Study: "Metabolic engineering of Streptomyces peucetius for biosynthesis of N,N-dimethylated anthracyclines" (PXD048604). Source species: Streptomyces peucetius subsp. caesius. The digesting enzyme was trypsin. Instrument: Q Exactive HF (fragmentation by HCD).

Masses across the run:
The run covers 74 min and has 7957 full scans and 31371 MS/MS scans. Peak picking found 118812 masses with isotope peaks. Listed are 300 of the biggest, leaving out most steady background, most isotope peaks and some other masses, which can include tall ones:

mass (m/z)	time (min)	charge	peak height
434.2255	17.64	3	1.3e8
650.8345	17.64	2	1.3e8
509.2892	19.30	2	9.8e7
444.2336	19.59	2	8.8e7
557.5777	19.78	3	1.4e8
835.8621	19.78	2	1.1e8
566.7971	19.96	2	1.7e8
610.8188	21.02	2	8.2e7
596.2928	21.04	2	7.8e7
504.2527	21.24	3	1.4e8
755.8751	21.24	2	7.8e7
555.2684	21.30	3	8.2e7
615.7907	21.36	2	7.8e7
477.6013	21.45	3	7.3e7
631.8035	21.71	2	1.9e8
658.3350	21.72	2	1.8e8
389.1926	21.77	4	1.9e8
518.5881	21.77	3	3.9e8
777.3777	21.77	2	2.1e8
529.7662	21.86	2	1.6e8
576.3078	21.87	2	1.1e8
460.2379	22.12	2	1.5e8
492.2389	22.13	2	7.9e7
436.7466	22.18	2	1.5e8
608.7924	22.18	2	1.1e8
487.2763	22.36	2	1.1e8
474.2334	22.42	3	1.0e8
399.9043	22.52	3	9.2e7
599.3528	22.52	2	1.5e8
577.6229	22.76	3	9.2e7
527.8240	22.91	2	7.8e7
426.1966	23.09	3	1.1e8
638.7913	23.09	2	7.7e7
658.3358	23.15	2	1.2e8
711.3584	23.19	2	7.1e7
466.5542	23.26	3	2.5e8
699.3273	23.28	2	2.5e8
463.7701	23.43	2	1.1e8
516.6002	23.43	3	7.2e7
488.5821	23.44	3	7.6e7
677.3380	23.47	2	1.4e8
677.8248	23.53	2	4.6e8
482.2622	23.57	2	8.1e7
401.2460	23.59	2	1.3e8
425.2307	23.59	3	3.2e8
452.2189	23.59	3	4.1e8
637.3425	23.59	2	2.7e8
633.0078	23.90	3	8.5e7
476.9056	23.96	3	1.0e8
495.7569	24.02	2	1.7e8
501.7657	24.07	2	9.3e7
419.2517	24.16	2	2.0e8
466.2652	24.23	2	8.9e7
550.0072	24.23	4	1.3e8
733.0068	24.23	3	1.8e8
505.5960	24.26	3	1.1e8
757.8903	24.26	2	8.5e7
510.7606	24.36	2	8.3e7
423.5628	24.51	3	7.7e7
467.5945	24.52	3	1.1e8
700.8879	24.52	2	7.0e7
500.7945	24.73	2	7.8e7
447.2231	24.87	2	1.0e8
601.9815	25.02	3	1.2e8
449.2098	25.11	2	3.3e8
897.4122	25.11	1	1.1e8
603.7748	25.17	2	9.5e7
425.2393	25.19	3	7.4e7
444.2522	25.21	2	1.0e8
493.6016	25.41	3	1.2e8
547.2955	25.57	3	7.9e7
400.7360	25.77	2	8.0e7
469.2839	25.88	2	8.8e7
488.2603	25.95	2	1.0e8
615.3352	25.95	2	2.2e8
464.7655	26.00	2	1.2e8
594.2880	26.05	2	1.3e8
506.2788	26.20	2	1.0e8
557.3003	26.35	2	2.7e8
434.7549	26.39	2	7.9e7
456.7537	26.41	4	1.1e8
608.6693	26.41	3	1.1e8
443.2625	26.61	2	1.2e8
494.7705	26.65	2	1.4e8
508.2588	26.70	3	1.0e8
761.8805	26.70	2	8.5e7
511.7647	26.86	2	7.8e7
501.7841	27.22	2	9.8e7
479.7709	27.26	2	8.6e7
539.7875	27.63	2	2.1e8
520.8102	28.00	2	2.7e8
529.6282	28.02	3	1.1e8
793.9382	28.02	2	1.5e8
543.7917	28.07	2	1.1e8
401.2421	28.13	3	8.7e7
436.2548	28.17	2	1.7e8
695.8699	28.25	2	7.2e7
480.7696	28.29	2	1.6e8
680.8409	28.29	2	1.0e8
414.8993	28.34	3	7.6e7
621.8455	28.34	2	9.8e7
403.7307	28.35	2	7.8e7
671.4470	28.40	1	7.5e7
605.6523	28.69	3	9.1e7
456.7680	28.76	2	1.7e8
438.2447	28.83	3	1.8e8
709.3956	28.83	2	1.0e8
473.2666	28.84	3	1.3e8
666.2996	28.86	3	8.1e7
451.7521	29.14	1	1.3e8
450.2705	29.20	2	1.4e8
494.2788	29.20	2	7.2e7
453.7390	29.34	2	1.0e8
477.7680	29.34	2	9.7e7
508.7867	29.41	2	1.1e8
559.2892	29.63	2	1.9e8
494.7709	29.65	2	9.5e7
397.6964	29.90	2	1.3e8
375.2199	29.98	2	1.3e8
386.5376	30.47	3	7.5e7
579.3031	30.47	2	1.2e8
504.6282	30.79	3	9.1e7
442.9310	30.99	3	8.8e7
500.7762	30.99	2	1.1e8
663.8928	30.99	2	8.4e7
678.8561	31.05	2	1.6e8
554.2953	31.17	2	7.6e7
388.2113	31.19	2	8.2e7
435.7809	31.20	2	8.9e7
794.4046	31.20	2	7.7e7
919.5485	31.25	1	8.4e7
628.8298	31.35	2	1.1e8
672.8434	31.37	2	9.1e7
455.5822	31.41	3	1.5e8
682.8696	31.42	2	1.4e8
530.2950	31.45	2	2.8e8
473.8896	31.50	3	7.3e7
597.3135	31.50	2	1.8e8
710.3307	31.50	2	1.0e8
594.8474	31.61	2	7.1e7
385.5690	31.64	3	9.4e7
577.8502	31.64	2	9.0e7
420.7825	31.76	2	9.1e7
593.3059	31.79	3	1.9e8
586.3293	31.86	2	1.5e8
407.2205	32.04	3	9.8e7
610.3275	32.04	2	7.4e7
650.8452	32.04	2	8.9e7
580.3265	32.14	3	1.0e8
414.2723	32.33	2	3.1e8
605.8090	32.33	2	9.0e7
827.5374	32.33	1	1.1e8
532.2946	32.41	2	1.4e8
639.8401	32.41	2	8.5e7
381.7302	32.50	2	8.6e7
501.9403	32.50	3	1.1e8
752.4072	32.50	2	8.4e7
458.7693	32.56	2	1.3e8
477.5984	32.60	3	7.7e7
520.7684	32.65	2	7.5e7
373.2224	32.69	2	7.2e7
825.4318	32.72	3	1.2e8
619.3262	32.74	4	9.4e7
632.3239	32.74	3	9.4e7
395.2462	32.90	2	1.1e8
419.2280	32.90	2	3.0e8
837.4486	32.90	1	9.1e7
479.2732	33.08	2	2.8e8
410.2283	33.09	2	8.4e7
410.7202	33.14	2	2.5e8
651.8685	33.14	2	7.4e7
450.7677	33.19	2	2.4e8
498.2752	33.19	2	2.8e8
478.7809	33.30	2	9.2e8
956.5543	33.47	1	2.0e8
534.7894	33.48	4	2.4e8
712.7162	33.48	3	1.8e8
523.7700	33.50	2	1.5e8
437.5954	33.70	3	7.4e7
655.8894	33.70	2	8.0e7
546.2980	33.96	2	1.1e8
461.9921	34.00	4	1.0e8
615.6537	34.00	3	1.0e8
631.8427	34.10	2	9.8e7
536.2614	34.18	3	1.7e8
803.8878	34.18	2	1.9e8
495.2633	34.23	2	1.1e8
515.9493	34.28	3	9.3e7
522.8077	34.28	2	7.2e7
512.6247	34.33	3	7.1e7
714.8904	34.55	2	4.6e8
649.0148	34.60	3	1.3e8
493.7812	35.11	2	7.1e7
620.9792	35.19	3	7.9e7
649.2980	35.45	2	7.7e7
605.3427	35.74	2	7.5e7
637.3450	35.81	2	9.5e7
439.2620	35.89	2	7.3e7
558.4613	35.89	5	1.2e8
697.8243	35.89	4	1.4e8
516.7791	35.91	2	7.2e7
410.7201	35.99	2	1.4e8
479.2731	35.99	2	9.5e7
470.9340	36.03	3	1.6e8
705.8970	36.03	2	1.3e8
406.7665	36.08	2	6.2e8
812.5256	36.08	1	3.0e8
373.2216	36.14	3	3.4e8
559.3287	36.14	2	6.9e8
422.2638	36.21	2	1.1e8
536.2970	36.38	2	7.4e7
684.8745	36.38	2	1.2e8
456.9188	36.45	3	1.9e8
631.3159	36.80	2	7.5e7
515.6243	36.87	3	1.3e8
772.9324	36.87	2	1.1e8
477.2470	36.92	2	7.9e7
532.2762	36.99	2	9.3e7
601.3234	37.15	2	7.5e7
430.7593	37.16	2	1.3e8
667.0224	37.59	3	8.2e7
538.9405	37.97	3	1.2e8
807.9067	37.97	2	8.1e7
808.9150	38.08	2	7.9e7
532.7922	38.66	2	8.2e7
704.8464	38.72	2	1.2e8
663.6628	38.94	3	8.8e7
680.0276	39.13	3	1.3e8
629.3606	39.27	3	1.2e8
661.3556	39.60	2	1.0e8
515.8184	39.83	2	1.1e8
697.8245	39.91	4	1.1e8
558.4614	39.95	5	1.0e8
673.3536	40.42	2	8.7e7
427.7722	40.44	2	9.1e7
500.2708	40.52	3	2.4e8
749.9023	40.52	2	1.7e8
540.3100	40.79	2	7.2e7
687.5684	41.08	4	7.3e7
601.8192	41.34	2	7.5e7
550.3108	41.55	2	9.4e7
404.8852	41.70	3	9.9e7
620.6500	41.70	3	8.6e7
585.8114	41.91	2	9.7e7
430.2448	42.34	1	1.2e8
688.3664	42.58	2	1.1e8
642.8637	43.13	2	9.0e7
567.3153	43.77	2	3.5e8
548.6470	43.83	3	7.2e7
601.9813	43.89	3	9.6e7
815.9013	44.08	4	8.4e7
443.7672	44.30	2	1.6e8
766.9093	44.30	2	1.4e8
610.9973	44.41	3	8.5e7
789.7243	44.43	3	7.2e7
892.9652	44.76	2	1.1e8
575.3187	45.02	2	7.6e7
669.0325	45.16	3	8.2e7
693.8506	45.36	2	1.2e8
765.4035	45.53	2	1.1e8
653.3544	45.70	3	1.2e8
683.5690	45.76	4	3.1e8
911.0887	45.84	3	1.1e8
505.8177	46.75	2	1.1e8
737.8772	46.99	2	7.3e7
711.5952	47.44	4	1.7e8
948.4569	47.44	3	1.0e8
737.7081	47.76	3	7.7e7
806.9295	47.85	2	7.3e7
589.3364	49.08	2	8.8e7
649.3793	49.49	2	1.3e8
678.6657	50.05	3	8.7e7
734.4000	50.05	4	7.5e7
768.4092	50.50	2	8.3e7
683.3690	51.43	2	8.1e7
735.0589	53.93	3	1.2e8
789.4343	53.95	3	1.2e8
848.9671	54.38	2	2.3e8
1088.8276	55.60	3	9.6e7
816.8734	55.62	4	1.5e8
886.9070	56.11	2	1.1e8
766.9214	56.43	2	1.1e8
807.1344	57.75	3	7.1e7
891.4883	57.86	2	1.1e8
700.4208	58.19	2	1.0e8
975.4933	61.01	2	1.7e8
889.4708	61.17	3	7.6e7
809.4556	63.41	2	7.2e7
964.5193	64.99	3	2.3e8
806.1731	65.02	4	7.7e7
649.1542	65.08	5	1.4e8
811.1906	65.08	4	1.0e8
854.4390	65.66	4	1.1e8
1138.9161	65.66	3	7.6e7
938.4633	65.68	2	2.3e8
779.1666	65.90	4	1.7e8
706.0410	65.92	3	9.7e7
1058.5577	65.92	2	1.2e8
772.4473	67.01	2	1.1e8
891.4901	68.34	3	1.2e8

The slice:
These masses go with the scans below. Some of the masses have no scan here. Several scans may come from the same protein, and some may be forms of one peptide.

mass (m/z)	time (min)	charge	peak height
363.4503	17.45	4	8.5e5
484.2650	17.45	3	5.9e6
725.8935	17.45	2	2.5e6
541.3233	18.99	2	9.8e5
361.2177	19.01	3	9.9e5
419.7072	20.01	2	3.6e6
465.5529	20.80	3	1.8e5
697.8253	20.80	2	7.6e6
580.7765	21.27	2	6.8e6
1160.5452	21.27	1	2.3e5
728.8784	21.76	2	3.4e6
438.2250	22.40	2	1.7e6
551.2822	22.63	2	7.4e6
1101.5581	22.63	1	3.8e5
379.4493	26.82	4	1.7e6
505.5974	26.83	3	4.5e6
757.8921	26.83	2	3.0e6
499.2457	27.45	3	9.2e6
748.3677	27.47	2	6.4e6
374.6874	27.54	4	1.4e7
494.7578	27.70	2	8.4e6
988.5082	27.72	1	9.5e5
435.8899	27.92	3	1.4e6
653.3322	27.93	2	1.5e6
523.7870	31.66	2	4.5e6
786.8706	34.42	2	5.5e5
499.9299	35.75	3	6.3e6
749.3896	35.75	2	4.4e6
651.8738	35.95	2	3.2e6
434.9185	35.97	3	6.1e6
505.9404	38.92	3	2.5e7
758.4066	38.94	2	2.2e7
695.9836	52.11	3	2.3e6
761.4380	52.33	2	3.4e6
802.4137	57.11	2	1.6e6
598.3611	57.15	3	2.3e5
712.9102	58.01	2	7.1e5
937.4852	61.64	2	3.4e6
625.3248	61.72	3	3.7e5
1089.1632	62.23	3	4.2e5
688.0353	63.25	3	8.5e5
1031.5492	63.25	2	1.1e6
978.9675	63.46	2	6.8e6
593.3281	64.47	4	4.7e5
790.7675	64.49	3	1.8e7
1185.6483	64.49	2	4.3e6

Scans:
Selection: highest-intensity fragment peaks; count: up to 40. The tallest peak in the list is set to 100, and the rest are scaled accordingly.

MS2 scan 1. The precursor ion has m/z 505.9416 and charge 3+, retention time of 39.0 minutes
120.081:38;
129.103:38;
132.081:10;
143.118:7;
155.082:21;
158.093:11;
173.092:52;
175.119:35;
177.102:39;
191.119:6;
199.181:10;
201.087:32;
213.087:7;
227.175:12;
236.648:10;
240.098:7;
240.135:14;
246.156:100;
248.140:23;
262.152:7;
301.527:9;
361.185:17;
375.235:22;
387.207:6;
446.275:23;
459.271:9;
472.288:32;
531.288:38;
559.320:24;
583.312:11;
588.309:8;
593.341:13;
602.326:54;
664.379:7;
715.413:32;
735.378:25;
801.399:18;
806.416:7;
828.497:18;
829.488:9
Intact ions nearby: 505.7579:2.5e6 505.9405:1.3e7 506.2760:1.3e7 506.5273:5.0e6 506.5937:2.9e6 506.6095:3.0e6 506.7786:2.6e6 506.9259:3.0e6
Annotation: 158.09 (y1-NH3) | 173.09 (a2) | 175.12 (y1) | 199.18 (internal LI-CO) | 201.09 (b2) | 227.18 (internal LI) | 246.16 (y2) | 361.19 (y3) | 531.29 (y5) | 602.33 (y6) | 715.41 (y7) | 801.40 (b7) | 828.50 (y8)
Interpretation: AEETEKLIAGIDAR
Chance of being right: 99%
Alternative assignments: none

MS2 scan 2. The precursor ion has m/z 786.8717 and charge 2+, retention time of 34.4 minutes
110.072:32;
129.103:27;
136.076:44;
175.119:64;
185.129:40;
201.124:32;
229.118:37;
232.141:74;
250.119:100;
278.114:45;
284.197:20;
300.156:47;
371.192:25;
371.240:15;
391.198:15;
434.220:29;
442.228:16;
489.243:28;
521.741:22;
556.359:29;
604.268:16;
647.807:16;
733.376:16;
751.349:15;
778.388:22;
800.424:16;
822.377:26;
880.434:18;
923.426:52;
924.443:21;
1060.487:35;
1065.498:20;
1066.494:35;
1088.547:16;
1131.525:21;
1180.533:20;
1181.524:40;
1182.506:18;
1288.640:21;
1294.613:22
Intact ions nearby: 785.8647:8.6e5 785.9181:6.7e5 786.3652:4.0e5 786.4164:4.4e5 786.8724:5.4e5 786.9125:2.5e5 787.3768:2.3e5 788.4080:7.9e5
Annotation: 110.07 (immonium H) | 175.12 (y1) | 201.12 (a2) | 229.12 (b2) | 300.16 (b3) | 371.19 (b4) | 434.22 (y3) | 442.23 (b5) | 521.74 (y9-H2O^2) | 751.35 (y6) | 822.38 (y7) | 923.43 (y8) | 1060.49 (y9) | 1131.53 (y10)
Interpretation: DLAAAAHTATTDMQR
Chance of being right: 90%
Alternative assignments: none

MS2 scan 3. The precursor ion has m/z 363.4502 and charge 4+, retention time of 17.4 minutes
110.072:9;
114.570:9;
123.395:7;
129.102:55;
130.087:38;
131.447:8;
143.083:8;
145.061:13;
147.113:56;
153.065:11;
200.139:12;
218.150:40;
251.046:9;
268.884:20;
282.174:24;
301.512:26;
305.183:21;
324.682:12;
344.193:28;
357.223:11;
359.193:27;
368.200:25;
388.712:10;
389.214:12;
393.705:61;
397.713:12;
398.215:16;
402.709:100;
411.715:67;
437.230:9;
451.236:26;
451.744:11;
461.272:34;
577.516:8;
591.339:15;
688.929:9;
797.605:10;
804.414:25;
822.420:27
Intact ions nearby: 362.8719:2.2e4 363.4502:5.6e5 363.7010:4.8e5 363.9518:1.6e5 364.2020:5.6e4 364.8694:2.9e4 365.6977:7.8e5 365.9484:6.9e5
Annotation: 110.07 (immonium H) | 129.10 (y1-H2O) | 130.09 (y1-NH3) | 145.06 (internal GS) | 147.11 (y1) | 200.14 (y2-H2O) | 218.15 (y2) | 305.18 (y3) | 324.68 (b6^2) | 344.19 (y4-H2O) | 357.22 (b3) | 359.19 (p-NH3^4) | 368.20 (b7^2) | 393.71 (y9-NH3^2) | 402.71 (b8-H2O^2) | 411.72 (b8^2) | 451.24 (b9-H2O^2) | 461.27 (y5) | 591.34 (b5) | 804.41 (b8-H2O) | 822.42 (b8)
Interpretation: ISRPHGSSPAVGSAK
Chance of being right: 99%
Alternative assignments: none

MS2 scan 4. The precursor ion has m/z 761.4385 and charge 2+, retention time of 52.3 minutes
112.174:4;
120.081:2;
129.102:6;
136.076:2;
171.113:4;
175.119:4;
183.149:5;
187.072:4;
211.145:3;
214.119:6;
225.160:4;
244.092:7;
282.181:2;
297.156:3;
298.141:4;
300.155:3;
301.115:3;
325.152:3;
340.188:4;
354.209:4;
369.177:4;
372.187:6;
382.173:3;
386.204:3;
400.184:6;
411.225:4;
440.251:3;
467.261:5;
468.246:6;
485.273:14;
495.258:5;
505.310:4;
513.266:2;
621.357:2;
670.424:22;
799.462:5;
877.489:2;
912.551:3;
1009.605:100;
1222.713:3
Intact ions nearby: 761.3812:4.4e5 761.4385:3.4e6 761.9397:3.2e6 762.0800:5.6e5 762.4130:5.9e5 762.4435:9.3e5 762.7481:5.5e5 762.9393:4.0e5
Annotation: 171.11 (b2) | 175.12 (y1) | 183.15 (internal PL-CO) | 187.07 (internal GE) | 211.15 (internal PL) | 214.12 (internal GGV) | 244.09 (internal GEG) | 282.18 (internal PAL) | 298.14 (internal EPA) | 300.16 (b3) | 301.12 (internal GEGG) | 340.19 (internal PLE) | 411.23 (internal LEPA) | 485.27 (a6) | 495.26 (b6-H2O) | 505.31 (y9^2) | 513.27 (b6) | 621.36 (internal PLEPAL) | 670.42 (y6) | 799.46 (y7) | 912.55 (y8) | 1009.61 (y9) | 1222.71 (y12)
Interpretation: LGEGGVPLEPALITR
Chance of being right: 99%
Alternative assignments: none

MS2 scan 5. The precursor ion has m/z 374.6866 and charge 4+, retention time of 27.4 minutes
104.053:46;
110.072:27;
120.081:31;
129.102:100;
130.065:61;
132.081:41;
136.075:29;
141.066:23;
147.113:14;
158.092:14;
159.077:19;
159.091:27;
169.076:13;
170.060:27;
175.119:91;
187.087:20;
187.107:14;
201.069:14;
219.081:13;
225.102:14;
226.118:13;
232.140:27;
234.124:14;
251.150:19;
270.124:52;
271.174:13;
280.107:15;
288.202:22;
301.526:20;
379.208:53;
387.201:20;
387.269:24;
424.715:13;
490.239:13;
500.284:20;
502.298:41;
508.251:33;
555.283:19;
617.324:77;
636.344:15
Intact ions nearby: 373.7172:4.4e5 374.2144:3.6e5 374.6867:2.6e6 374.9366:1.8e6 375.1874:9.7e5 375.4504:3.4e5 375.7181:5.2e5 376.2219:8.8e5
Annotation: 120.08 (immonium F) | 158.09 (y1-NH3) | 159.09 (immonium W) | 175.12 (y1) | 232.14 (y2) | 379.21 (y3) | 424.72 (y7-H2O^2) | 490.24 (y4-H2O) | 508.25 (y4) | 555.28 (y9^2) | 636.34 (y5)
Interpretation: EWADKTEKEFGR
Chance of being right: 99%
Alternative assignments: none

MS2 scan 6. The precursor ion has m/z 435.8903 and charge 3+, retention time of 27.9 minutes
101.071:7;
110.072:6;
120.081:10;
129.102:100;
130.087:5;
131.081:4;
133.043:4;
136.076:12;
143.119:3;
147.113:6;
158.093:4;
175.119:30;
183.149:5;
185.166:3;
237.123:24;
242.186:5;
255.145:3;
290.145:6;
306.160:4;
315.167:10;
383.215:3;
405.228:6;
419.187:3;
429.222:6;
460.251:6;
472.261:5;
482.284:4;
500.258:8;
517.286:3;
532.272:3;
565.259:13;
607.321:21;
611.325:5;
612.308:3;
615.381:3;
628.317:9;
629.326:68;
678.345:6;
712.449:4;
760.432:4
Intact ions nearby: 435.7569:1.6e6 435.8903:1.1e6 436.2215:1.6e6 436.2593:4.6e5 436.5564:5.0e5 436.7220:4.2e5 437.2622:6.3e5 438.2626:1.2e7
Annotation: 101.07 (immonium Q) | 133.04 (immonium C(cam)) | 158.09 (y1-NH3) | 175.12 (y1) | 306.16 (y2) | 405.23 (y3) | 429.22 (b5) | 472.26 (a6) | 500.26 (b6) | 565.26 (y4) | 628.32 (b7) | 678.35 (y5)
Interpretation: SRGGAAQLC(cam)VMR
Chance of being right: 99%
Alternative assignments: none

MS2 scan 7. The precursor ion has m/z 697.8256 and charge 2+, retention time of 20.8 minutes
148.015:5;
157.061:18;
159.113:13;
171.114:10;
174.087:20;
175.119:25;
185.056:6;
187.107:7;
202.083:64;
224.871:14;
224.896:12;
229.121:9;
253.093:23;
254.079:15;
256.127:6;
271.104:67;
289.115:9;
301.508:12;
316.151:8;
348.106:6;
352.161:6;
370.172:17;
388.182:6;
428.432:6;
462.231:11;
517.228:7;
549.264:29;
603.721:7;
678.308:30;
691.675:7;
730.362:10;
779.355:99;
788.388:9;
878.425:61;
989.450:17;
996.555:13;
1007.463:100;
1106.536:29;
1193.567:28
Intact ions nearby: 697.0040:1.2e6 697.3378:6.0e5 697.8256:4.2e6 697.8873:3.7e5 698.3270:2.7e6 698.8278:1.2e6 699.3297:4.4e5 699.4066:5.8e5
Annotation: 159.11 (internal SV-CO) | 174.09 (a2) | 175.12 (y1) | 185.06 (b2-NH3) | 187.11 (internal SV) | 202.08 (b2) | 229.12 (internal VE) | 271.10 (b3-H2O) | 289.12 (b3) | 316.15 (internal SVE) | 370.17 (b4-H2O) | 388.18 (b4) | 462.23 (y4) | 517.23 (b5) | 549.26 (y5) | 678.31 (y6) | 779.36 (y7) | 878.43 (y8) | 989.45 (y9-H2O) | 1007.46 (y9) | 1106.54 (y10) | 1193.57 (y11)
Interpretation: NSSVEVTESGTER
Chance of being right: 99%
Alternative assignments: none

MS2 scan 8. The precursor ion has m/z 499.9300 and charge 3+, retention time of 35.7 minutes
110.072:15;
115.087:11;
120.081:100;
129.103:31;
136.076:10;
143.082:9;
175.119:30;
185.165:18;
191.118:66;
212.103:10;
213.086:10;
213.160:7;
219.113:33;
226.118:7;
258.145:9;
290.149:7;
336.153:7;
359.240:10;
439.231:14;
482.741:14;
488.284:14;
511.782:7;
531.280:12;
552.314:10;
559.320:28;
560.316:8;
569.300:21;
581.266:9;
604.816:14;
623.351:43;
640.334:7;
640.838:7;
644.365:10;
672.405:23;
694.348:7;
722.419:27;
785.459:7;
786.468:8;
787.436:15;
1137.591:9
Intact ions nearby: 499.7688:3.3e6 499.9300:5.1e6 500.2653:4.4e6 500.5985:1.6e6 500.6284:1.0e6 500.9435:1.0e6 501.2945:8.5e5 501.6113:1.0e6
Annotation: 115.09 (internal AA-CO) | 120.08 (immonium F) | 136.08 (immonium Y) | 143.08 (internal AA) | 175.12 (y1) | 191.12 (a2) | 219.11 (b2) | 290.15 (b3) | 439.23 (y3) | 511.78 (y9^2) | 552.31 (y4) | 569.30 (y10^2) | 604.82 (y11^2) | 623.35 (y5) | 640.33 (y12^2) | 640.84 (y12^2 isotope) | 722.42 (y6) | 1137.59 (y10)
Interpretation: AFAAN(deam)GDKVAITYR
Chance of being right: 99%
Alternative assignments: none

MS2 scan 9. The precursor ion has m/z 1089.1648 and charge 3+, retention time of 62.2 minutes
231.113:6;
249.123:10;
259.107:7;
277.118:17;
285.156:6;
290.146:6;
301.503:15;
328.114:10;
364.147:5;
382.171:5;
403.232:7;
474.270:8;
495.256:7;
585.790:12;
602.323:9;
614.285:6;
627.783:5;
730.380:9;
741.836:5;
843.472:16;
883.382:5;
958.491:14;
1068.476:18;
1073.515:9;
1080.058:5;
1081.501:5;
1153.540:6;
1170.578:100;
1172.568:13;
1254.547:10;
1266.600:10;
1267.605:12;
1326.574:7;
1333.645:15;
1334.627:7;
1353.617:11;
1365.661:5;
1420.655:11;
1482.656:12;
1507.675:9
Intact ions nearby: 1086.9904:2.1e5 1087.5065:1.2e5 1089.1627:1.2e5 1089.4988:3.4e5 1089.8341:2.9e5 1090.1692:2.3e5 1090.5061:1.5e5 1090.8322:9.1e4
Annotation: 249.12 (internal FE-CO) | 259.11 (internal FE-H2O) | 277.12 (internal FE) | 290.15 (y2) | 328.11 (internal PDD) | 364.15 (internal FES) | 403.23 (y3) | 474.27 (y4) | 585.79 (y10^2) | 602.32 (y5) | 627.78 (b11^2) | 730.38 (y6) | 741.84 (b13^2) | 843.47 (y7) | 883.38 (b8) | 958.49 (y8) | 1068.48 (b10) | 1073.52 (y9) | 1153.54 (y10-NH3) | 1170.58 (y10) | 1254.55 (b11) | 1333.65 (y11) | 1353.62 (b12) | 1420.66 (y12) | 1482.66 (b13) | 1507.68 (y13)
Interpretation: LGFEHPSDGQWVEFESSYPDDLQQALDR
Chance of being right: 99%
Alternative assignments: none

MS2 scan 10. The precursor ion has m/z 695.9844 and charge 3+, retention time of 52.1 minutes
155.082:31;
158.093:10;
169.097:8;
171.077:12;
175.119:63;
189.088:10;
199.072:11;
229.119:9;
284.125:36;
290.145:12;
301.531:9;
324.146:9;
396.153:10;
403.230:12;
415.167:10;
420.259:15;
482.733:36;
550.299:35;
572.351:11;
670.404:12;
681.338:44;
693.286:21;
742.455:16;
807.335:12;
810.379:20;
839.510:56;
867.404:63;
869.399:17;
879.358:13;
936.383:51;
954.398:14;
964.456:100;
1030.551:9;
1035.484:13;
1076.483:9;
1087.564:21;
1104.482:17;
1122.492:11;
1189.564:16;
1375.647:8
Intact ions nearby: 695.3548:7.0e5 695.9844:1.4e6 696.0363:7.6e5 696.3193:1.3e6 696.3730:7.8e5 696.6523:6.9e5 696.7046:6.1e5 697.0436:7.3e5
Annotation: 155.08 (internal GP) | 158.09 (y1-NH3) | 169.10 (internal PA) | 175.12 (y1) | 189.09 (a2) | 199.07 (b2-H2O) | 229.12 (internal VE) | 284.13 (internal PGE) | 290.15 (y2) | 324.15 (internal HW) | 396.15 (internal EEH) | 403.23 (y3) | 415.17 (internal PGEM) | 482.73 (y8^2) | 550.30 (y4) | 681.34 (y5) | 693.29 (b6-H2O) | 810.38 (y6) | 867.40 (y7) | 879.36 (b7-H2O) | 936.38 (b8-H2O) | 954.40 (b8) | 964.46 (y8) | 1035.48 (y9) | 1104.48 (b10-H2O) | 1122.49 (b10) | 1189.56 (y11) | 1375.65 (y12)
Interpretation: ESVEEHWGPAPGEMFLDR
Chance of being right: 99%
Alternative assignments: none

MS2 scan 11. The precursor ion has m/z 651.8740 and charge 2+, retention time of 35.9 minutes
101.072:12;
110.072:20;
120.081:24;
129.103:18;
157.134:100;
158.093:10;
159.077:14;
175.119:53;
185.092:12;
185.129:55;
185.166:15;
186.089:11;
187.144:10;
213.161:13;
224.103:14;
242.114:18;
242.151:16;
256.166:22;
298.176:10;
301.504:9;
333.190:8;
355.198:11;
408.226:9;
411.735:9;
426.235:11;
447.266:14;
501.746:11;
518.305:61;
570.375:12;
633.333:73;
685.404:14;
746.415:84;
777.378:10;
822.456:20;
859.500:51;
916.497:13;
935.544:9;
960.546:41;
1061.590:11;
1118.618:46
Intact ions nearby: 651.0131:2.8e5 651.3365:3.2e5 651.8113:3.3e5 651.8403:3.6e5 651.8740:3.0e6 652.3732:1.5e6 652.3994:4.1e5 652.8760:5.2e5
Annotation: 157.13 (a2) | 158.09 (y1-NH3) | 159.08 (internal GT) | 175.12 (y1) | 185.13 (b2) | 242.15 (b3) | 426.24 (b5-H2O) | 447.27 (y4) | 518.31 (y5) | 633.33 (y6) | 746.42 (y7) | 859.50 (y8) | 960.55 (y9) | 1061.59 (y10) | 1118.62 (y11)
Interpretation: ALGTTLLDASGKR
Chance of being right: 99%
Alternative assignments: none

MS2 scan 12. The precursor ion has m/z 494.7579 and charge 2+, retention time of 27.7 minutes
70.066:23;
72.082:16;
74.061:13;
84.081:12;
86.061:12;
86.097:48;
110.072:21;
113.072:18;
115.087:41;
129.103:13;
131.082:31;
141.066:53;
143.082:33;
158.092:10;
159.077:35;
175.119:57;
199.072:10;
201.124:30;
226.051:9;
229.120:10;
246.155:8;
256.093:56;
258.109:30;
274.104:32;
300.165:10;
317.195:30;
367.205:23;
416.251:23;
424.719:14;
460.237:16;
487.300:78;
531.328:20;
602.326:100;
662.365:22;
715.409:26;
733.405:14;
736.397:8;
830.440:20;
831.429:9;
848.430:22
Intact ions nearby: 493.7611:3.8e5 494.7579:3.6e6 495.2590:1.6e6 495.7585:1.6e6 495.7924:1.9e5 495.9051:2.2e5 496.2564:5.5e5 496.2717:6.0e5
Annotation: 72.08 (immonium V) | 74.06 (immonium T) | 86.10 (immonium L/I) | 115.09 (internal AA-CO) | 131.08 (a2) | 141.07 (b2-H2O) | 143.08 (internal AA) | 158.09 (y1-NH3) | 159.08 (b2) | 175.12 (y1) | 201.12 (internal DL-CO) | 229.12 (internal DL) | 246.16 (y2) | 256.09 (b3-H2O) | 274.10 (b3) | 300.17 (y3-NH3) | 317.20 (y3) | 487.30 (y5) | 602.33 (y6) | 715.41 (y7) | 830.44 (y8)
Interpretation: GTDLDAVAAR
Chance of being right: 99%
Alternative assignments: none

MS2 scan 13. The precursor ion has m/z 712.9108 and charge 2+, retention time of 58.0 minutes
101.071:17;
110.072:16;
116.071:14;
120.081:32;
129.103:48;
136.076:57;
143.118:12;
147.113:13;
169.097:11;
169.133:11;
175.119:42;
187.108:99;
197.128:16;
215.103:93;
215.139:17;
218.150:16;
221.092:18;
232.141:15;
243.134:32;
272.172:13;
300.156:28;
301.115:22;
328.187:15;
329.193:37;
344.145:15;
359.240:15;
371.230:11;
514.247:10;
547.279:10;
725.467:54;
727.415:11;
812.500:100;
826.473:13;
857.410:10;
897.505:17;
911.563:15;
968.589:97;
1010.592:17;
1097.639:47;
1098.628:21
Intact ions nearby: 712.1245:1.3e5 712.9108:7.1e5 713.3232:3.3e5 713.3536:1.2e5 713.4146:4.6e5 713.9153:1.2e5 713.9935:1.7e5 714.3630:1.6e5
Annotation: 169.13 (internal PV-CO) | 175.12 (y1) | 187.11 (a2) | 197.13 (internal PV) | 215.10 (b2) | 215.14 (internal LE-CO) | 243.13 (internal LE) | 300.16 (internal LEG) | 328.19 (b3) | 359.24 (y3) | 514.25 (b5) | 725.47 (y7) | 812.50 (y8) | 911.56 (y9) | 968.59 (y10) | 1097.64 (y11)
Interpretation: DVLEGVSPVAVLAR
Chance of being right: 99%
Alternative assignments: none

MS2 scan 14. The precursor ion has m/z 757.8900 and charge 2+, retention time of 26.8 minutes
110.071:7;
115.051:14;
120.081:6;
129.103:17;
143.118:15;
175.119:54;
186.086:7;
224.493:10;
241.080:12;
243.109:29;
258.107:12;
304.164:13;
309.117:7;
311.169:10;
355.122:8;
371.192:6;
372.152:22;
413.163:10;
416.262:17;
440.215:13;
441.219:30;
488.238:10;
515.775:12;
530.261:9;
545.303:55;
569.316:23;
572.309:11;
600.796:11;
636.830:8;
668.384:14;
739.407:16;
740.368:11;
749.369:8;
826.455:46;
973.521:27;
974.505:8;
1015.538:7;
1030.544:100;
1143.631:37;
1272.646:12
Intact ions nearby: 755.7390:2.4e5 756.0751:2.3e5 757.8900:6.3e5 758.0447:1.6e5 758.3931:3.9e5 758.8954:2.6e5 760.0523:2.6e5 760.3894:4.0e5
Annotation: 110.07 (immonium H) | 115.05 (b2) | 120.08 (immonium F) | 175.12 (y1) | 186.09 (internal GQ) | 243.11 (b3) | 258.11 (internal QE) | 304.16 (y2) | 355.12 (b4-NH3) | 371.19 (internal QEL) | 372.15 (b4) | 441.22 (y3) | 515.78 (y9^2) | 569.32 (y4) | 668.38 (y5) | 749.37 (p-NH3^2) | 826.46 (y7) | 973.52 (y8) | 1030.54 (y9) | 1143.63 (y10)
Interpretation: GGQELGFSAVKHER
Chance of being right: 99%
Alternative assignments: none

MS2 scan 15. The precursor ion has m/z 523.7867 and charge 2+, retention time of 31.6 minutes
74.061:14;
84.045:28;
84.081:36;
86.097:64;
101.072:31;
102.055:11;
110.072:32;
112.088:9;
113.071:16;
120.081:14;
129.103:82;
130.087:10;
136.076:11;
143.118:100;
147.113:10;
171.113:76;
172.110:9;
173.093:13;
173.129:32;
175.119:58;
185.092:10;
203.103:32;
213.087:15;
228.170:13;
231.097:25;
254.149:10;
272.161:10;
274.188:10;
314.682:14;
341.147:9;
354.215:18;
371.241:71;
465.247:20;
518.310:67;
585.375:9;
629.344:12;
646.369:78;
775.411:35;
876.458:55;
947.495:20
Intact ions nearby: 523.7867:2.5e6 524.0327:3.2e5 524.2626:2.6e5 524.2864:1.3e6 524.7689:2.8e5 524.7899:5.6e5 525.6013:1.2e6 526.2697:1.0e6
Annotation: 74.06 (immonium T) | 84.05 (immonium E-H2O) | 101.07 (immonium Q) | 102.06 (immonium E) | 112.09 (immonium R-NH3) | 120.08 (immonium F) | 143.12 (a2) | 171.11 (b2) | 173.09 (internal AT) | 175.12 (y1) | 203.10 (internal TE-CO) | 213.09 (internal TE-H2O) | 231.10 (internal TE) | 254.15 (b3-H2O) | 272.16 (b3) | 274.19 (y2) | 354.22 (y3-NH3) | 371.24 (y3) | 465.25 (y8-H2O^2) | 518.31 (y4) | 629.34 (y5-NH3) | 646.37 (y5) | 775.41 (y6) | 876.46 (y7) | 947.50 (y8)
Interpretation: VATEQFPVR
Chance of being right: 99%
Alternative assignments: none

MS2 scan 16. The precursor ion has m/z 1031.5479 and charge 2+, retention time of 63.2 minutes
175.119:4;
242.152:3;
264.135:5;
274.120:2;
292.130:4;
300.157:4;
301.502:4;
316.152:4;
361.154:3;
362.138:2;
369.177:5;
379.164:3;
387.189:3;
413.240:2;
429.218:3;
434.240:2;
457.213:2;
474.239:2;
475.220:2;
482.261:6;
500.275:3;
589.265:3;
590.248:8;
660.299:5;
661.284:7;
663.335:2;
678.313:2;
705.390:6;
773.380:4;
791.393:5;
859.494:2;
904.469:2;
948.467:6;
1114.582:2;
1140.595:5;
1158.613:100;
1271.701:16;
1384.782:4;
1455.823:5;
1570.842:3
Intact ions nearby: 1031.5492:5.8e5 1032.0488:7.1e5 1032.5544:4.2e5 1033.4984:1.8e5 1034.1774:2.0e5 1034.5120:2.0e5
Annotation: 175.12 (y1) | 264.14 (a2) | 274.12 (b2-H2O) | 292.13 (b2) | 300.16 (internal LDA) | 316.15 (internal SLD) | 361.15 (b3-H2O) | 362.14 (b3-NH3) | 379.16 (b3) | 387.19 (internal SLDA) | 413.24 (internal LDAL) | 434.24 (y4) | 474.24 (b4-H2O) | 475.22 (b4-NH3) | 589.27 (b5-H2O) | 590.25 (b5-NH3) | 660.30 (b6-H2O) | 661.28 (b6-NH3) | 678.31 (b6) | 705.39 (y7) | 773.38 (b7-H2O) | 791.39 (b7) | 904.47 (b8) | 948.47 (y10) | 1140.60 (y12-H2O) | 1158.61 (y12) | 1271.70 (y13) | 1384.78 (y14) | 1455.82 (y15) | 1570.84 (y16)
Interpretation: QYSLDALIPIGGEGTLTASR
Chance of being right: 99%
Alternative assignments: none

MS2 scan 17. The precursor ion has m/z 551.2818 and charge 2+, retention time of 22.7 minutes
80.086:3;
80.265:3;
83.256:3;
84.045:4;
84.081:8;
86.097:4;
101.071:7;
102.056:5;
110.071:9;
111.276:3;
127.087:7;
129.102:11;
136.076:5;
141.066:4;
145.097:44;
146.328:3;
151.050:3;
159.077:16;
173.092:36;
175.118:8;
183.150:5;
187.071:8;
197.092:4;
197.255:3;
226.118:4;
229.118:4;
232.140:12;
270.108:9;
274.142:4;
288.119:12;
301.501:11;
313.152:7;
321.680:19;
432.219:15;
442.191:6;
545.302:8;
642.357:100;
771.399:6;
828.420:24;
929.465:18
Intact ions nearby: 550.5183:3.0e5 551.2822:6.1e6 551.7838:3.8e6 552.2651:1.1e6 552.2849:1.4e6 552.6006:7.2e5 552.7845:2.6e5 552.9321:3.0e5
Annotation: 84.05 (immonium E-H2O) | 86.10 (immonium L/I) | 102.06 (immonium E) | 141.07 (internal TG-H2O) | 145.10 (a2) | 159.08 (internal TG) | 173.09 (b2) | 175.12 (y1) | 187.07 (internal GE) | 232.14 (y2) | 270.11 (internal TGE-H2O) | 274.14 (b3) | 288.12 (internal TGE) | 313.15 (b4-H2O) | 321.68 (y6^2) | 432.22 (y4) | 442.19 (b5-H2O) | 545.30 (y5) | 642.36 (y6) | 771.40 (y7) | 828.42 (y8) | 929.47 (y9)
Interpretation: TATGEPLAEGR
Chance of being right: 99%
Alternative assignments: none

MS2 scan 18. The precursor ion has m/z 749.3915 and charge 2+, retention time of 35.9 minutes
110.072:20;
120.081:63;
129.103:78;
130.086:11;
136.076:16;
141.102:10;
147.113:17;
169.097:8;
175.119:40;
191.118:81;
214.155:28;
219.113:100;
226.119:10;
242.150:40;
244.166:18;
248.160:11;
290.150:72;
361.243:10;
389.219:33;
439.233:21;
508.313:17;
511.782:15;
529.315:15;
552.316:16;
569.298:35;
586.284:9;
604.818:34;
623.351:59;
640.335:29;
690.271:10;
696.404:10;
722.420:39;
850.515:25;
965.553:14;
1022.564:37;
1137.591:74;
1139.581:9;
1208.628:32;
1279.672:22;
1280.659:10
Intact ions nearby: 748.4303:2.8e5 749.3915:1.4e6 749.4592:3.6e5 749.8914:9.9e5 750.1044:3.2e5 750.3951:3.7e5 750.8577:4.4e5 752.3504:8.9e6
Same neutral mass as scan 8, at another charge and at about the same time. Shared peaks include that scan's y4, y5, y6, y9^2, y10, y10^2, y11^2 and y12^2.
Annotation: 120.08 (immonium F) | 136.08 (immonium Y) | 175.12 (y1) | 191.12 (a2) | 219.11 (b2) | 290.15 (b3) | 439.23 (y3) | 511.78 (y9^2) | 552.32 (y4) | 569.30 (y10^2) | 604.82 (y11^2) | 623.35 (y5) | 640.34 (y12^2) | 722.42 (y6) | 850.52 (y7) | 965.55 (y8) | 1022.56 (y9) | 1137.59 (y10) | 1208.63 (y11) | 1279.67 (y12)
Interpretation: AFAAN(deam)GDKVAITYR
Chance of being right: 99%
Alternative assignments: none

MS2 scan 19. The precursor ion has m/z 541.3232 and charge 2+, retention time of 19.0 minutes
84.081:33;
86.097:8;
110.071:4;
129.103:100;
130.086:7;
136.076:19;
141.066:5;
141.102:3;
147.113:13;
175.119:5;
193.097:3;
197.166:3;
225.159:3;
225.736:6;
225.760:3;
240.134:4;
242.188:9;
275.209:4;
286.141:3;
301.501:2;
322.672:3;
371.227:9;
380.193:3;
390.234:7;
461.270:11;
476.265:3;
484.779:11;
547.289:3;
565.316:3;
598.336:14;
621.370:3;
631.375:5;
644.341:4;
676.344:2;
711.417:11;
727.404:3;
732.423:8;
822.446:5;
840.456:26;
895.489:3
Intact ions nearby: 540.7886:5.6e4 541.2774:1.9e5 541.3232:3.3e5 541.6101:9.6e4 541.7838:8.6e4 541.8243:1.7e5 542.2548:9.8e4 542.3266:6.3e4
Annotation: 84.08 (immonium K-NH3) | 86.10 (immonium L/I) | 110.07 (immonium H) | 129.10 (y1-H2O) | 130.09 (y1-NH3) | 147.11 (y1) | 225.16 (b2-NH3) | 242.19 (b2) | 371.23 (b3) | 380.19 (internal EIH) | 390.23 (y4) | 461.27 (y5) | 476.27 (y9-NH3^2) | 484.78 (y9^2) | 598.34 (y6) | 621.37 (b5) | 711.42 (y7) | 822.45 (y8-H2O) | 840.46 (y8)
Interpretation: LKEIHAGSVK
Chance of being right: 99%
Alternative assignments: none

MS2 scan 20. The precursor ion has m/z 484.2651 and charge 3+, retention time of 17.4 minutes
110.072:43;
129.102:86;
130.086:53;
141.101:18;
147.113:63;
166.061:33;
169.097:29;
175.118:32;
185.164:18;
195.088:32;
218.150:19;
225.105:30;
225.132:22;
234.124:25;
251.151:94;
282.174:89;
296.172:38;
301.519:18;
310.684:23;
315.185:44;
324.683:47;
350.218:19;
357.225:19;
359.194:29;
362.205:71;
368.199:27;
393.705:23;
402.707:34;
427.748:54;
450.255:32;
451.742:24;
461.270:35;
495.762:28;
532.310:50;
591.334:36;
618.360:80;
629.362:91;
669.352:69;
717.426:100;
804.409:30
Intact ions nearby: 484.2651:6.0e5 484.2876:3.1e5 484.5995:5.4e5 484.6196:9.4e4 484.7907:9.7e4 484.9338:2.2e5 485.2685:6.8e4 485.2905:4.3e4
Same neutral mass as scan 3, in a different charge state and at about the same time. Shared peaks include scan 3's b3, b5, b6^2, b7^2, y1, y2 and y5.
Annotation: 110.07 (immonium H) | 129.10 (y1-H2O) | 130.09 (y1-NH3) | 141.10 (internal PA-CO) | 147.11 (y1) | 169.10 (internal PA) | 195.09 (internal HG) | 218.15 (y2) | 296.17 (b5^2) | 315.19 (y7^2) | 324.68 (b6^2) | 357.23 (b3) | 359.19 (b7-H2O^2) | 362.21 (y4) | 368.20 (b7^2) | 393.71 (y9-NH3^2) | 402.71 (b8-H2O^2) | 461.27 (y5) | 495.76 (b10^2) | 532.31 (y6) | 591.33 (b5) | 629.36 (y7) | 669.35 (y14^2) | 804.41 (b8-H2O)
Interpretation: ISRPHGSSPAVGSAK
Chance of being right: 99%
Alternative assignments: none

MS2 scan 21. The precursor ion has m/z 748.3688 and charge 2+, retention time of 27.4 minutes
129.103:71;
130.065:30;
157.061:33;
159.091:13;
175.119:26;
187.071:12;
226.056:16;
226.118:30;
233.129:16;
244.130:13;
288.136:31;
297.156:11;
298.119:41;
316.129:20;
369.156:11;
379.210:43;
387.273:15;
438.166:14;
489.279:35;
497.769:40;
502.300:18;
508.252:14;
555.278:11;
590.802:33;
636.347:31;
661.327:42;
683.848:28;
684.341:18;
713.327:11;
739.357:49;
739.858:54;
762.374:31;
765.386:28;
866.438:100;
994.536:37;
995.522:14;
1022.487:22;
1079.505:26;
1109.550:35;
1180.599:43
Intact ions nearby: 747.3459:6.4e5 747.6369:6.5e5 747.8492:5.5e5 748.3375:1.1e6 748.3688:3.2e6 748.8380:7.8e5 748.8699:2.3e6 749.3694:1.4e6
The same neutral mass as scan 5, at another charge and at about the same time. Recurring here: that scan's y1, y3, y4, y5 and y9^2.
Annotation: 159.09 (immonium W) | 175.12 (y1) | 187.07 (internal AD) | 244.13 (internal DK) | 288.14 (a2) | 298.12 (b2-H2O) | 316.13 (b2) | 369.16 (b3-H2O) | 379.21 (y3) | 497.77 (y8^2) | 508.25 (y4) | 555.28 (y9^2) | 590.80 (y10^2) | 636.35 (y5) | 683.85 (y11^2) | 713.33 (b6-H2O) | 739.36 (p-H2O^2) | 739.86 (p-H2O^2 isotope) | 765.39 (y6) | 866.44 (y7) | 994.54 (y8) | 1109.55 (y9) | 1180.60 (y10)
Interpretation: EWADKTEKEFGR
Chance of being right: 90%
Alternative assignments: none

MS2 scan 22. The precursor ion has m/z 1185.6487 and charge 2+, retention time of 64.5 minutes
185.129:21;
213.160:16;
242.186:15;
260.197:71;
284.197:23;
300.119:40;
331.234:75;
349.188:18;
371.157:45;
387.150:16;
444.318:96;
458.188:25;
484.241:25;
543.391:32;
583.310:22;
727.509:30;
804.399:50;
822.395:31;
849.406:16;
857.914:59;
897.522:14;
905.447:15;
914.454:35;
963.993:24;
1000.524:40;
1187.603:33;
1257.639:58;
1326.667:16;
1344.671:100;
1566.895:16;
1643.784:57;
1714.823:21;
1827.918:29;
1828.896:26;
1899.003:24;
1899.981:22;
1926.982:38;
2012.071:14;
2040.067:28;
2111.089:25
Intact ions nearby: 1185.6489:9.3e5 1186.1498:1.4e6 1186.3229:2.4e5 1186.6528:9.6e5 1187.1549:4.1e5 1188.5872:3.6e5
Annotation: 185.13 (internal AL) | 213.16 (internal LV) | 242.19 (y2-H2O) | 260.20 (y2) | 284.20 (internal ALV) | 300.12 (internal PSD) | 331.23 (y3) | 371.16 (internal PSDA) | 387.15 (internal SPSD) | 444.32 (y4) | 484.24 (internal PSDAL) | 543.39 (y5) | 583.31 (internal PSDALV) | 727.51 (y7) | 804.40 (b8) | 822.40 (b16^2) | 849.41 (b17-NH3^2) | 857.91 (b17^2) | 897.52 (y17^2) | 905.45 (b18-H2O^2) | 914.45 (b18^2) | 963.99 (b19^2) | 1000.52 (b10) | 1257.64 (b12) | 1326.67 (b13-H2O) | 1344.67 (b13) | 1566.90 (y15) | 1643.78 (b16) | 1714.82 (b17) | 1827.92 (b18) | 1926.98 (b19) | 2012.07 (a20) | 2040.07 (b20) | 2111.09 (b21)
Interpretation: TAGFAEARPVWASPSDALVLALK
Chance of being right: 99%
Alternative assignments: none

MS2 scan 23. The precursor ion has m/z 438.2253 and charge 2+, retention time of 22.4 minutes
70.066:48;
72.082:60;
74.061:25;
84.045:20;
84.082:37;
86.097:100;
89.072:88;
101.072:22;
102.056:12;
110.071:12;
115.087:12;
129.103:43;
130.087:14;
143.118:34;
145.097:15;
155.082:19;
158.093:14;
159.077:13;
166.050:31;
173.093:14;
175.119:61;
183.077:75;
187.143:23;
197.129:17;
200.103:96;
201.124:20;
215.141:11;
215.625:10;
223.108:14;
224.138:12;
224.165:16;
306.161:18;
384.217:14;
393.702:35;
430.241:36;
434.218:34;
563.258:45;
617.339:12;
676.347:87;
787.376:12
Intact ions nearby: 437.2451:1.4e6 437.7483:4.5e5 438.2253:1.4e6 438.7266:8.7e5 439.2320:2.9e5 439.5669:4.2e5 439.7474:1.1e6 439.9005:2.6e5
Annotation: 84.05 (immonium E-H2O) | 86.10 (immonium L/I) | 101.07 (immonium Q) | 102.06 (immonium E) | 158.09 (y1-NH3) | 175.12 (y1) | 183.08 (b2-NH3) | 200.10 (b2) | 306.16 (y2) | 393.70 (y6-H2O^2) | 434.22 (y3) | 563.26 (y4) | 676.35 (y5) | 787.38 (y6-NH3)
Interpretation: AQLEQMR
Chance of being right: 99%
Alternative assignments: none

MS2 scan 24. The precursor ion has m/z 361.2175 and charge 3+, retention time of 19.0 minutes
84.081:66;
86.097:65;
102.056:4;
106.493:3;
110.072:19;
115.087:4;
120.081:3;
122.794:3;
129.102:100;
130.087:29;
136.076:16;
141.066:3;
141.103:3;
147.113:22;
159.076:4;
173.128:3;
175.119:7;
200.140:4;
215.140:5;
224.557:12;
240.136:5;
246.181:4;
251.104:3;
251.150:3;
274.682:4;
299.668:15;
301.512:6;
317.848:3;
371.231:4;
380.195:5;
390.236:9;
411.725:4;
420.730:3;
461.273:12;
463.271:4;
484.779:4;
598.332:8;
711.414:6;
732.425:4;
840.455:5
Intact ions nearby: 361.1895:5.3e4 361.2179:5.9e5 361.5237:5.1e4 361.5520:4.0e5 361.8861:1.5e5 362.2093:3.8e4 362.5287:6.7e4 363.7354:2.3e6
Same neutral mass as scan 19, at another charge and at about the same time. Shared peaks include scan 19's b3, y1, y4, y5, y6, y7, y8 and y9^2.
Annotation: 84.08 (immonium K-NH3) | 86.10 (immonium L/I) | 102.06 (immonium E) | 110.07 (immonium H) | 129.10 (y1-H2O) | 130.09 (y1-NH3) | 147.11 (y1) | 246.18 (y2) | 251.15 (internal IH) | 299.67 (y6^2) | 371.23 (b3) | 380.20 (internal EIH) | 390.24 (y4) | 411.73 (y8-H2O^2) | 420.73 (y8^2) | 461.27 (y5) | 484.78 (y9^2) | 598.33 (y6) | 711.41 (y7) | 840.46 (y8)
Interpretation: LKEIHAGSVK
Chance of being right: 99%
Alternative assignments: none

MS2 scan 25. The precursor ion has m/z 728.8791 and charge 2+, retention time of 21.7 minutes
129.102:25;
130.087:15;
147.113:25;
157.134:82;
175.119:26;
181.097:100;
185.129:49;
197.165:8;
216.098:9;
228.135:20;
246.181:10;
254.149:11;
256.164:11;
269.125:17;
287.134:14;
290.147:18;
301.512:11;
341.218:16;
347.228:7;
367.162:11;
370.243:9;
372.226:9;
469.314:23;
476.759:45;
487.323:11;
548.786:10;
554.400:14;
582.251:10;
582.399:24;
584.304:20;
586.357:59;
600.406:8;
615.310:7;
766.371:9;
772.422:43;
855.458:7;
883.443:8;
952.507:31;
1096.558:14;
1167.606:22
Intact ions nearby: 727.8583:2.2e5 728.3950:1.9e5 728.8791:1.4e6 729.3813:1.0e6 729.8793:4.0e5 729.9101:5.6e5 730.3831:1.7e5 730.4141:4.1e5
Annotation: none made
Interpretation: unassigned

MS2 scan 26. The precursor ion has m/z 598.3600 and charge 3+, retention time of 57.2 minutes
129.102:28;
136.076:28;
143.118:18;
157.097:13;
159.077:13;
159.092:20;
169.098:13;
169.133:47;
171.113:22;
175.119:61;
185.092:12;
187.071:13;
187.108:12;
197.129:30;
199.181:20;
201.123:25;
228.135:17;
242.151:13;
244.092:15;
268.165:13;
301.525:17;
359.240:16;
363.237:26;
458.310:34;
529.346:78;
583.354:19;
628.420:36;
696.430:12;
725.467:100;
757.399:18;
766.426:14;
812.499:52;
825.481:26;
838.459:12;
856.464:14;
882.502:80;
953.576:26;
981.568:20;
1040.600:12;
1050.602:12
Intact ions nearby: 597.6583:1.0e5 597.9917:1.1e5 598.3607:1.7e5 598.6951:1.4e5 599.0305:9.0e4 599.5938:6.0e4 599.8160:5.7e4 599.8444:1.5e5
Against scan 13, this peptide measures about 368.25 Da heavier. Recurring here: that scan's y1, y3, y7 and y8. Moved by the same mass: that scan's b2 to 583.35 (b5 here), b5 to 882.50 (b8 here).
Annotation: 129.10 (internal GV-CO) | 143.12 (internal VA-CO) | 157.10 (internal GV) | 159.08 (internal EG-CO) | 169.10 (internal VS-H2O) | 169.13 (internal PV-CO) | 171.11 (internal VA) | 175.12 (y1) | 185.09 (internal SP) | 187.07 (internal EG) | 187.11 (internal VS) | 197.13 (internal PV) | 268.17 (internal PVA) | 359.24 (y3) | 363.24 (y7^2) | 458.31 (y4) | 529.35 (y5) | 583.35 (b5) | 628.42 (y6) | 725.47 (y7) | 812.50 (y8) | 825.48 (b7) | 882.50 (b8) | 953.58 (a9) | 981.57 (b9) | 1050.60 (b10-H2O)
Interpretation: LVRDVLEGVSPVAVLAR
Chance of being right: 99%
Alternative assignments: none

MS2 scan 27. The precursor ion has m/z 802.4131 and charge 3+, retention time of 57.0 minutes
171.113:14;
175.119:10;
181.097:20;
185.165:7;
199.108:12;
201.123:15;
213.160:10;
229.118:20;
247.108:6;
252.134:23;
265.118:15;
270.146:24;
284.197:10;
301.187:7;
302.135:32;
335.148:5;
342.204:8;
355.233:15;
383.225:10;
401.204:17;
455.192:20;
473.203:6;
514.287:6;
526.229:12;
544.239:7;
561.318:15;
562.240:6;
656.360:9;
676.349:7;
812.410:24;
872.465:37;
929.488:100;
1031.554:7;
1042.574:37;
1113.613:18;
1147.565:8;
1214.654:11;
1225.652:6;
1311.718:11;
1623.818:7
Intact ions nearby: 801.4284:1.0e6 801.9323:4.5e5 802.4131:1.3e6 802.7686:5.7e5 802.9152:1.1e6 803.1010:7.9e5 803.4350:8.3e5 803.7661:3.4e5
Annotation: none made
Interpretation: not identified

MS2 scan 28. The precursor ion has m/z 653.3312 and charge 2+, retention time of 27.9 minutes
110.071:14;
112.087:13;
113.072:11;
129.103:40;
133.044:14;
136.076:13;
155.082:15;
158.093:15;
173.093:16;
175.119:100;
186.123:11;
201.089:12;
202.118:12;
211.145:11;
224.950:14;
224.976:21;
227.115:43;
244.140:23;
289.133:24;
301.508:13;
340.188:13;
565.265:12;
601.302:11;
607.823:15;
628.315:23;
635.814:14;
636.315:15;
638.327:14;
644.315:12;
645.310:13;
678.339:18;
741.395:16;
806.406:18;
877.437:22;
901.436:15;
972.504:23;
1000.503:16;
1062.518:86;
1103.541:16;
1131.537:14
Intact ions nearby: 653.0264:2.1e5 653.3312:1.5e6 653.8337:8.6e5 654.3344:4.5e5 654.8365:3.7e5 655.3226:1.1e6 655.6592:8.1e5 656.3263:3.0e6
The same neutral mass as scan 6, in a different charge state and at about the same time. Shared peaks include scan 6's b7, y1, y4 and y5.
Annotation: 112.09 (immonium R-NH3) | 133.04 (immonium C(cam)) | 158.09 (y1-NH3) | 175.12 (y1) | 227.12 (b2-NH3) | 244.14 (b2) | 289.13 (y2-NH3) | 565.27 (y4) | 601.30 (y11-NH3^2) | 628.32 (b7) | 644.32 (p-H2O^2) | 678.34 (y5) | 741.40 (b8) | 806.41 (y6) | 877.44 (y7) | 901.44 (b9) | 972.50 (a10) | 1000.50 (b10) | 1062.52 (y10) | 1103.54 (a11) | 1131.54 (b11)
Interpretation: SRGGAAQLC(cam)VMR
Chance of being right: 99%
Alternative assignments: none

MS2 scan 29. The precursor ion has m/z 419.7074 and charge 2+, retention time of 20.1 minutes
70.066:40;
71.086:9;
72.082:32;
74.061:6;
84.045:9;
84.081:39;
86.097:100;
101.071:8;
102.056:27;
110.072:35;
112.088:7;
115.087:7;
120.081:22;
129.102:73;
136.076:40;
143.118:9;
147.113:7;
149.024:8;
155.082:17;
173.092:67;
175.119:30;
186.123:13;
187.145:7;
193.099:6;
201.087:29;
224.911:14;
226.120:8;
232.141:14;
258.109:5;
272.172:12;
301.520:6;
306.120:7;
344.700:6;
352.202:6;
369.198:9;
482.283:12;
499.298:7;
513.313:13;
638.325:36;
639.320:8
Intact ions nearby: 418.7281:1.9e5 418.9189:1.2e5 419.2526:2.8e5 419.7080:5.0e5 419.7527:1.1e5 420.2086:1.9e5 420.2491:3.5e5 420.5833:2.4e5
Annotation: 72.08 (immonium V) | 84.05 (immonium E-H2O) | 102.06 (immonium E) | 112.09 (immonium R-NH3) | 136.08 (immonium Y) | 173.09 (a2) | 175.12 (y1) | 201.09 (b2) | 232.14 (y2) | 258.11 (b3) | 638.33 (y6)
Interpretation: AEGYSVGR
Chance of being right: 45%
Alternative assignments: anything else, probability 55%

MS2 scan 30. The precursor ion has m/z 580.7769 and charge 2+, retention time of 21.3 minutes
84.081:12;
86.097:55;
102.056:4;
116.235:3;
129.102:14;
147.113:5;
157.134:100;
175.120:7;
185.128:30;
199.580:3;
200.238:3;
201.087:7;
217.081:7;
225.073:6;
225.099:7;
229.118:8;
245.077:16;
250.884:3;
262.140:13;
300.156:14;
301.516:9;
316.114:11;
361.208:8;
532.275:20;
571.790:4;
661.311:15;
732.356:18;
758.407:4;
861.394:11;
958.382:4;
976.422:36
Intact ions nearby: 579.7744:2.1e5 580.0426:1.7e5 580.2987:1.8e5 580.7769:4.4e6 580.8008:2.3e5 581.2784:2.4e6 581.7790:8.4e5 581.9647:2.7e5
Annotation: 84.08 (immonium K-NH3) | 86.10 (immonium L/I) | 102.06 (immonium E) | 129.10 (y1-H2O) | 147.11 (y1) | 157.13 (a2) | 185.13 (b2) | 201.09 (internal EA) | 217.08 (internal DE-CO) | 229.12 (internal LD) | 245.08 (internal DE) | 262.14 (y2) | 300.16 (b3) | 316.11 (internal DEA) | 361.21 (y3) | 532.28 (y5) | 661.31 (y6) | 732.36 (y7) | 861.39 (y8) | 976.42 (y9)
Interpretation: ALDEAEGNVDK
Chance of being right: 99%
Alternative assignments: none

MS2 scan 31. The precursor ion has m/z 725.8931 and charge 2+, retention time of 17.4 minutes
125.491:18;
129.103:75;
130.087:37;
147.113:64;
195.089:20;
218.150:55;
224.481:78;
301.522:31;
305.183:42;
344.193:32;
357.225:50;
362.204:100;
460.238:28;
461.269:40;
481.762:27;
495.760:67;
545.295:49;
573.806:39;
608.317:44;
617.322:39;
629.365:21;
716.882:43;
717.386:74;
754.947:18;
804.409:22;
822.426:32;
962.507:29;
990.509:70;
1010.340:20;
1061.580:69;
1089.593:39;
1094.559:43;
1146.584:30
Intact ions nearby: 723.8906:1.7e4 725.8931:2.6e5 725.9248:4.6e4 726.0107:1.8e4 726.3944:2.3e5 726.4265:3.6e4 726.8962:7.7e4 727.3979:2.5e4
Same neutral mass as scan 3, in a different charge state and at about the same time. Recurring here: that scan's b3, b8, y1, y2, y3 and y5.
Annotation: 129.10 (y1-H2O) | 130.09 (y1-NH3) | 147.11 (y1) | 195.09 (internal HG) | 218.15 (y2) | 305.18 (y3) | 344.19 (y4-H2O) | 357.23 (b3) | 362.20 (y4) | 460.24 (b9^2) | 461.27 (y5) | 495.76 (b10^2) | 545.30 (b11^2) | 573.81 (b12^2) | 608.32 (b13-H2O^2) | 617.32 (b13^2) | 629.37 (y7) | 716.88 (p-H2O^2) | 717.39 (p-NH3^2) | 804.41 (b8-H2O) | 822.43 (b8) | 990.51 (b10) | 1061.58 (a11) | 1089.59 (b11) | 1094.56 (y12)
Interpretation: ISRPHGSSPAVGSAK
Chance of being right: 99%
Alternative assignments: none

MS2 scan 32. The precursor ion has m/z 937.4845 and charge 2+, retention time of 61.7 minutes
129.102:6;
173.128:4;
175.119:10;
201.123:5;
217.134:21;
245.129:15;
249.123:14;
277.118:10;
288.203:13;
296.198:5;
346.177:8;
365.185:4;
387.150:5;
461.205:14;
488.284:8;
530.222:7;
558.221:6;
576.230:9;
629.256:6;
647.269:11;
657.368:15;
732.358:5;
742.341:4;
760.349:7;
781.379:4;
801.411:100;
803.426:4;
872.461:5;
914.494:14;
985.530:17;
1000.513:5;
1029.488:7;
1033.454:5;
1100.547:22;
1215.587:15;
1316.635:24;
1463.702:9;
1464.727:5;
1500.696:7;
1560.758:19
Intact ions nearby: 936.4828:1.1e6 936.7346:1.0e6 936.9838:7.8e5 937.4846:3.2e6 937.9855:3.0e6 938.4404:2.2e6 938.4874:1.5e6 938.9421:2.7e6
Annotation: 173.13 (a2) | 175.12 (y1) | 201.12 (b2) | 217.13 (internal PF-CO) | 245.13 (internal PF) | 249.12 (internal FT) | 288.20 (y2) | 296.20 (b3-H2O) | 346.18 (internal PFT) | 461.21 (internal PFTD) | 488.28 (y4) | 576.23 (internal PFTDD) | 647.27 (internal PFTDDA) | 732.36 (y13^2) | 801.41 (y7) | 914.49 (y8) | 985.53 (y9) | 1100.55 (y10) | 1215.59 (y11) | 1316.64 (y12) | 1463.70 (y13) | 1560.76 (y14)
Interpretation: LSLPFTDDAIPSEAELR
Chance of being right: 99%
Alternative assignments: none

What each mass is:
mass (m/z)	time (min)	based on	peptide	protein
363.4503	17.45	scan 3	ISRPHGSSPAVGSAK	-
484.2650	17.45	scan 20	ISRPHGSSPAVGSAK	-
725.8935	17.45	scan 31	ISRPHGSSPAVGSAK	-
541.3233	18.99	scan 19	LKEIHAGSVK	Bacterial proteasome activator (A0ABY6IHT4)
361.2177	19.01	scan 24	LKEIHAGSVK	Bacterial proteasome activator (A0ABY6IHT4)
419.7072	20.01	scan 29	AEGYSVGR (only a guess)	-
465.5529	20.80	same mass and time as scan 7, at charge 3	NSSVEVTESGTER	-
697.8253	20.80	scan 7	NSSVEVTESGTER	-
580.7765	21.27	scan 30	ALDEAEGNVDK	-
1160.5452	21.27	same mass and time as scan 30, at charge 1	ALDEAEGNVDK	-
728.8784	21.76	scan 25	not assigned	-
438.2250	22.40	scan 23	AQLEQMR	Bacterial proteasome activator (A0ABY6IHT4)
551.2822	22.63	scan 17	TATGEPLAEGR	-
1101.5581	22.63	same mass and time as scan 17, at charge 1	TATGEPLAEGR	-
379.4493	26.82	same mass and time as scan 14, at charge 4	GGQELGFSAVKHER	-
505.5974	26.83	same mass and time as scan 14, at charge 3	GGQELGFSAVKHER	-
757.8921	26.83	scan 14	GGQELGFSAVKHER	-
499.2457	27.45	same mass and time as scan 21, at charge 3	EWADKTEKEFGR	-
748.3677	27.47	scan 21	EWADKTEKEFGR	-
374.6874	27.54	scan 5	EWADKTEKEFGR	-
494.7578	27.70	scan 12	GTDLDAVAAR	-
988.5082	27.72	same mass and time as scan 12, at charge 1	GTDLDAVAAR	-
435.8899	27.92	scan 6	SRGGAAQLC(cam)VMR	-
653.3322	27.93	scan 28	SRGGAAQLC(cam)VMR	-
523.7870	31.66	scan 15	VATEQFPVR	-
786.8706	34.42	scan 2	DLAAAAHTATTDMQR	-
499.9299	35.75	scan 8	AFAAN(deam)GDKVAITYR	-
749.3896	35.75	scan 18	AFAAN(deam)GDKVAITYR	-
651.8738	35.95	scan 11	ALGTTLLDASGKR	-
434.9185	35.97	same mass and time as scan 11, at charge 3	ALGTTLLDASGKR	-
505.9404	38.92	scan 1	AEETEKLIAGIDAR	-
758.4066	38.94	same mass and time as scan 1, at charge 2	AEETEKLIAGIDAR	-
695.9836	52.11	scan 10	ESVEEHWGPAPGEMFLDR	-
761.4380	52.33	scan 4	LGEGGVPLEPALITR	-
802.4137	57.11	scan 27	not assigned	-
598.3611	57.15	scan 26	LVRDVLEGVSPVAVLAR	cobT
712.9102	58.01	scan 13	DVLEGVSPVAVLAR	cobT
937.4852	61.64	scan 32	LSLPFTDDAIPSEAELR	Bacterial proteasome activator (A0ABY6IHT4)
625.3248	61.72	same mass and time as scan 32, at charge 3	LSLPFTDDAIPSEAELR	Bacterial proteasome activator (A0ABY6IHT4)
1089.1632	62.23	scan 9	LGFEHPSDGQWVEFESSYPDDLQQALDR	-
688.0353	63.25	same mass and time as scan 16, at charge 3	QYSLDALIPIGGEGTLTASR	-
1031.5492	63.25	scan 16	QYSLDALIPIGGEGTLTASR	-
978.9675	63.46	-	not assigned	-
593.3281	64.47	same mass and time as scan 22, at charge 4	TAGFAEARPVWASPSDALVLALK	-
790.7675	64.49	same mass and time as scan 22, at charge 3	TAGFAEARPVWASPSDALVLALK	-
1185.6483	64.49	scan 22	TAGFAEARPVWASPSDALVLALK	-

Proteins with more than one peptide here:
- Scans 13 and 26: 2 peptides of Nicotinate-nucleotide--dimethylbenzimidazole phosphoribosyltransferase (cobT, A0ABY6I3Z8). These scans cover residues 90-106 of its 380 residues.
- Scans 19, 23, 24 and 32: 3 peptides of Bacterial proteasome activator (OGH68_18915, A0ABY6IHT4). These scans cover residues 74-83, 100-116 and 146-152 of its 178 residues.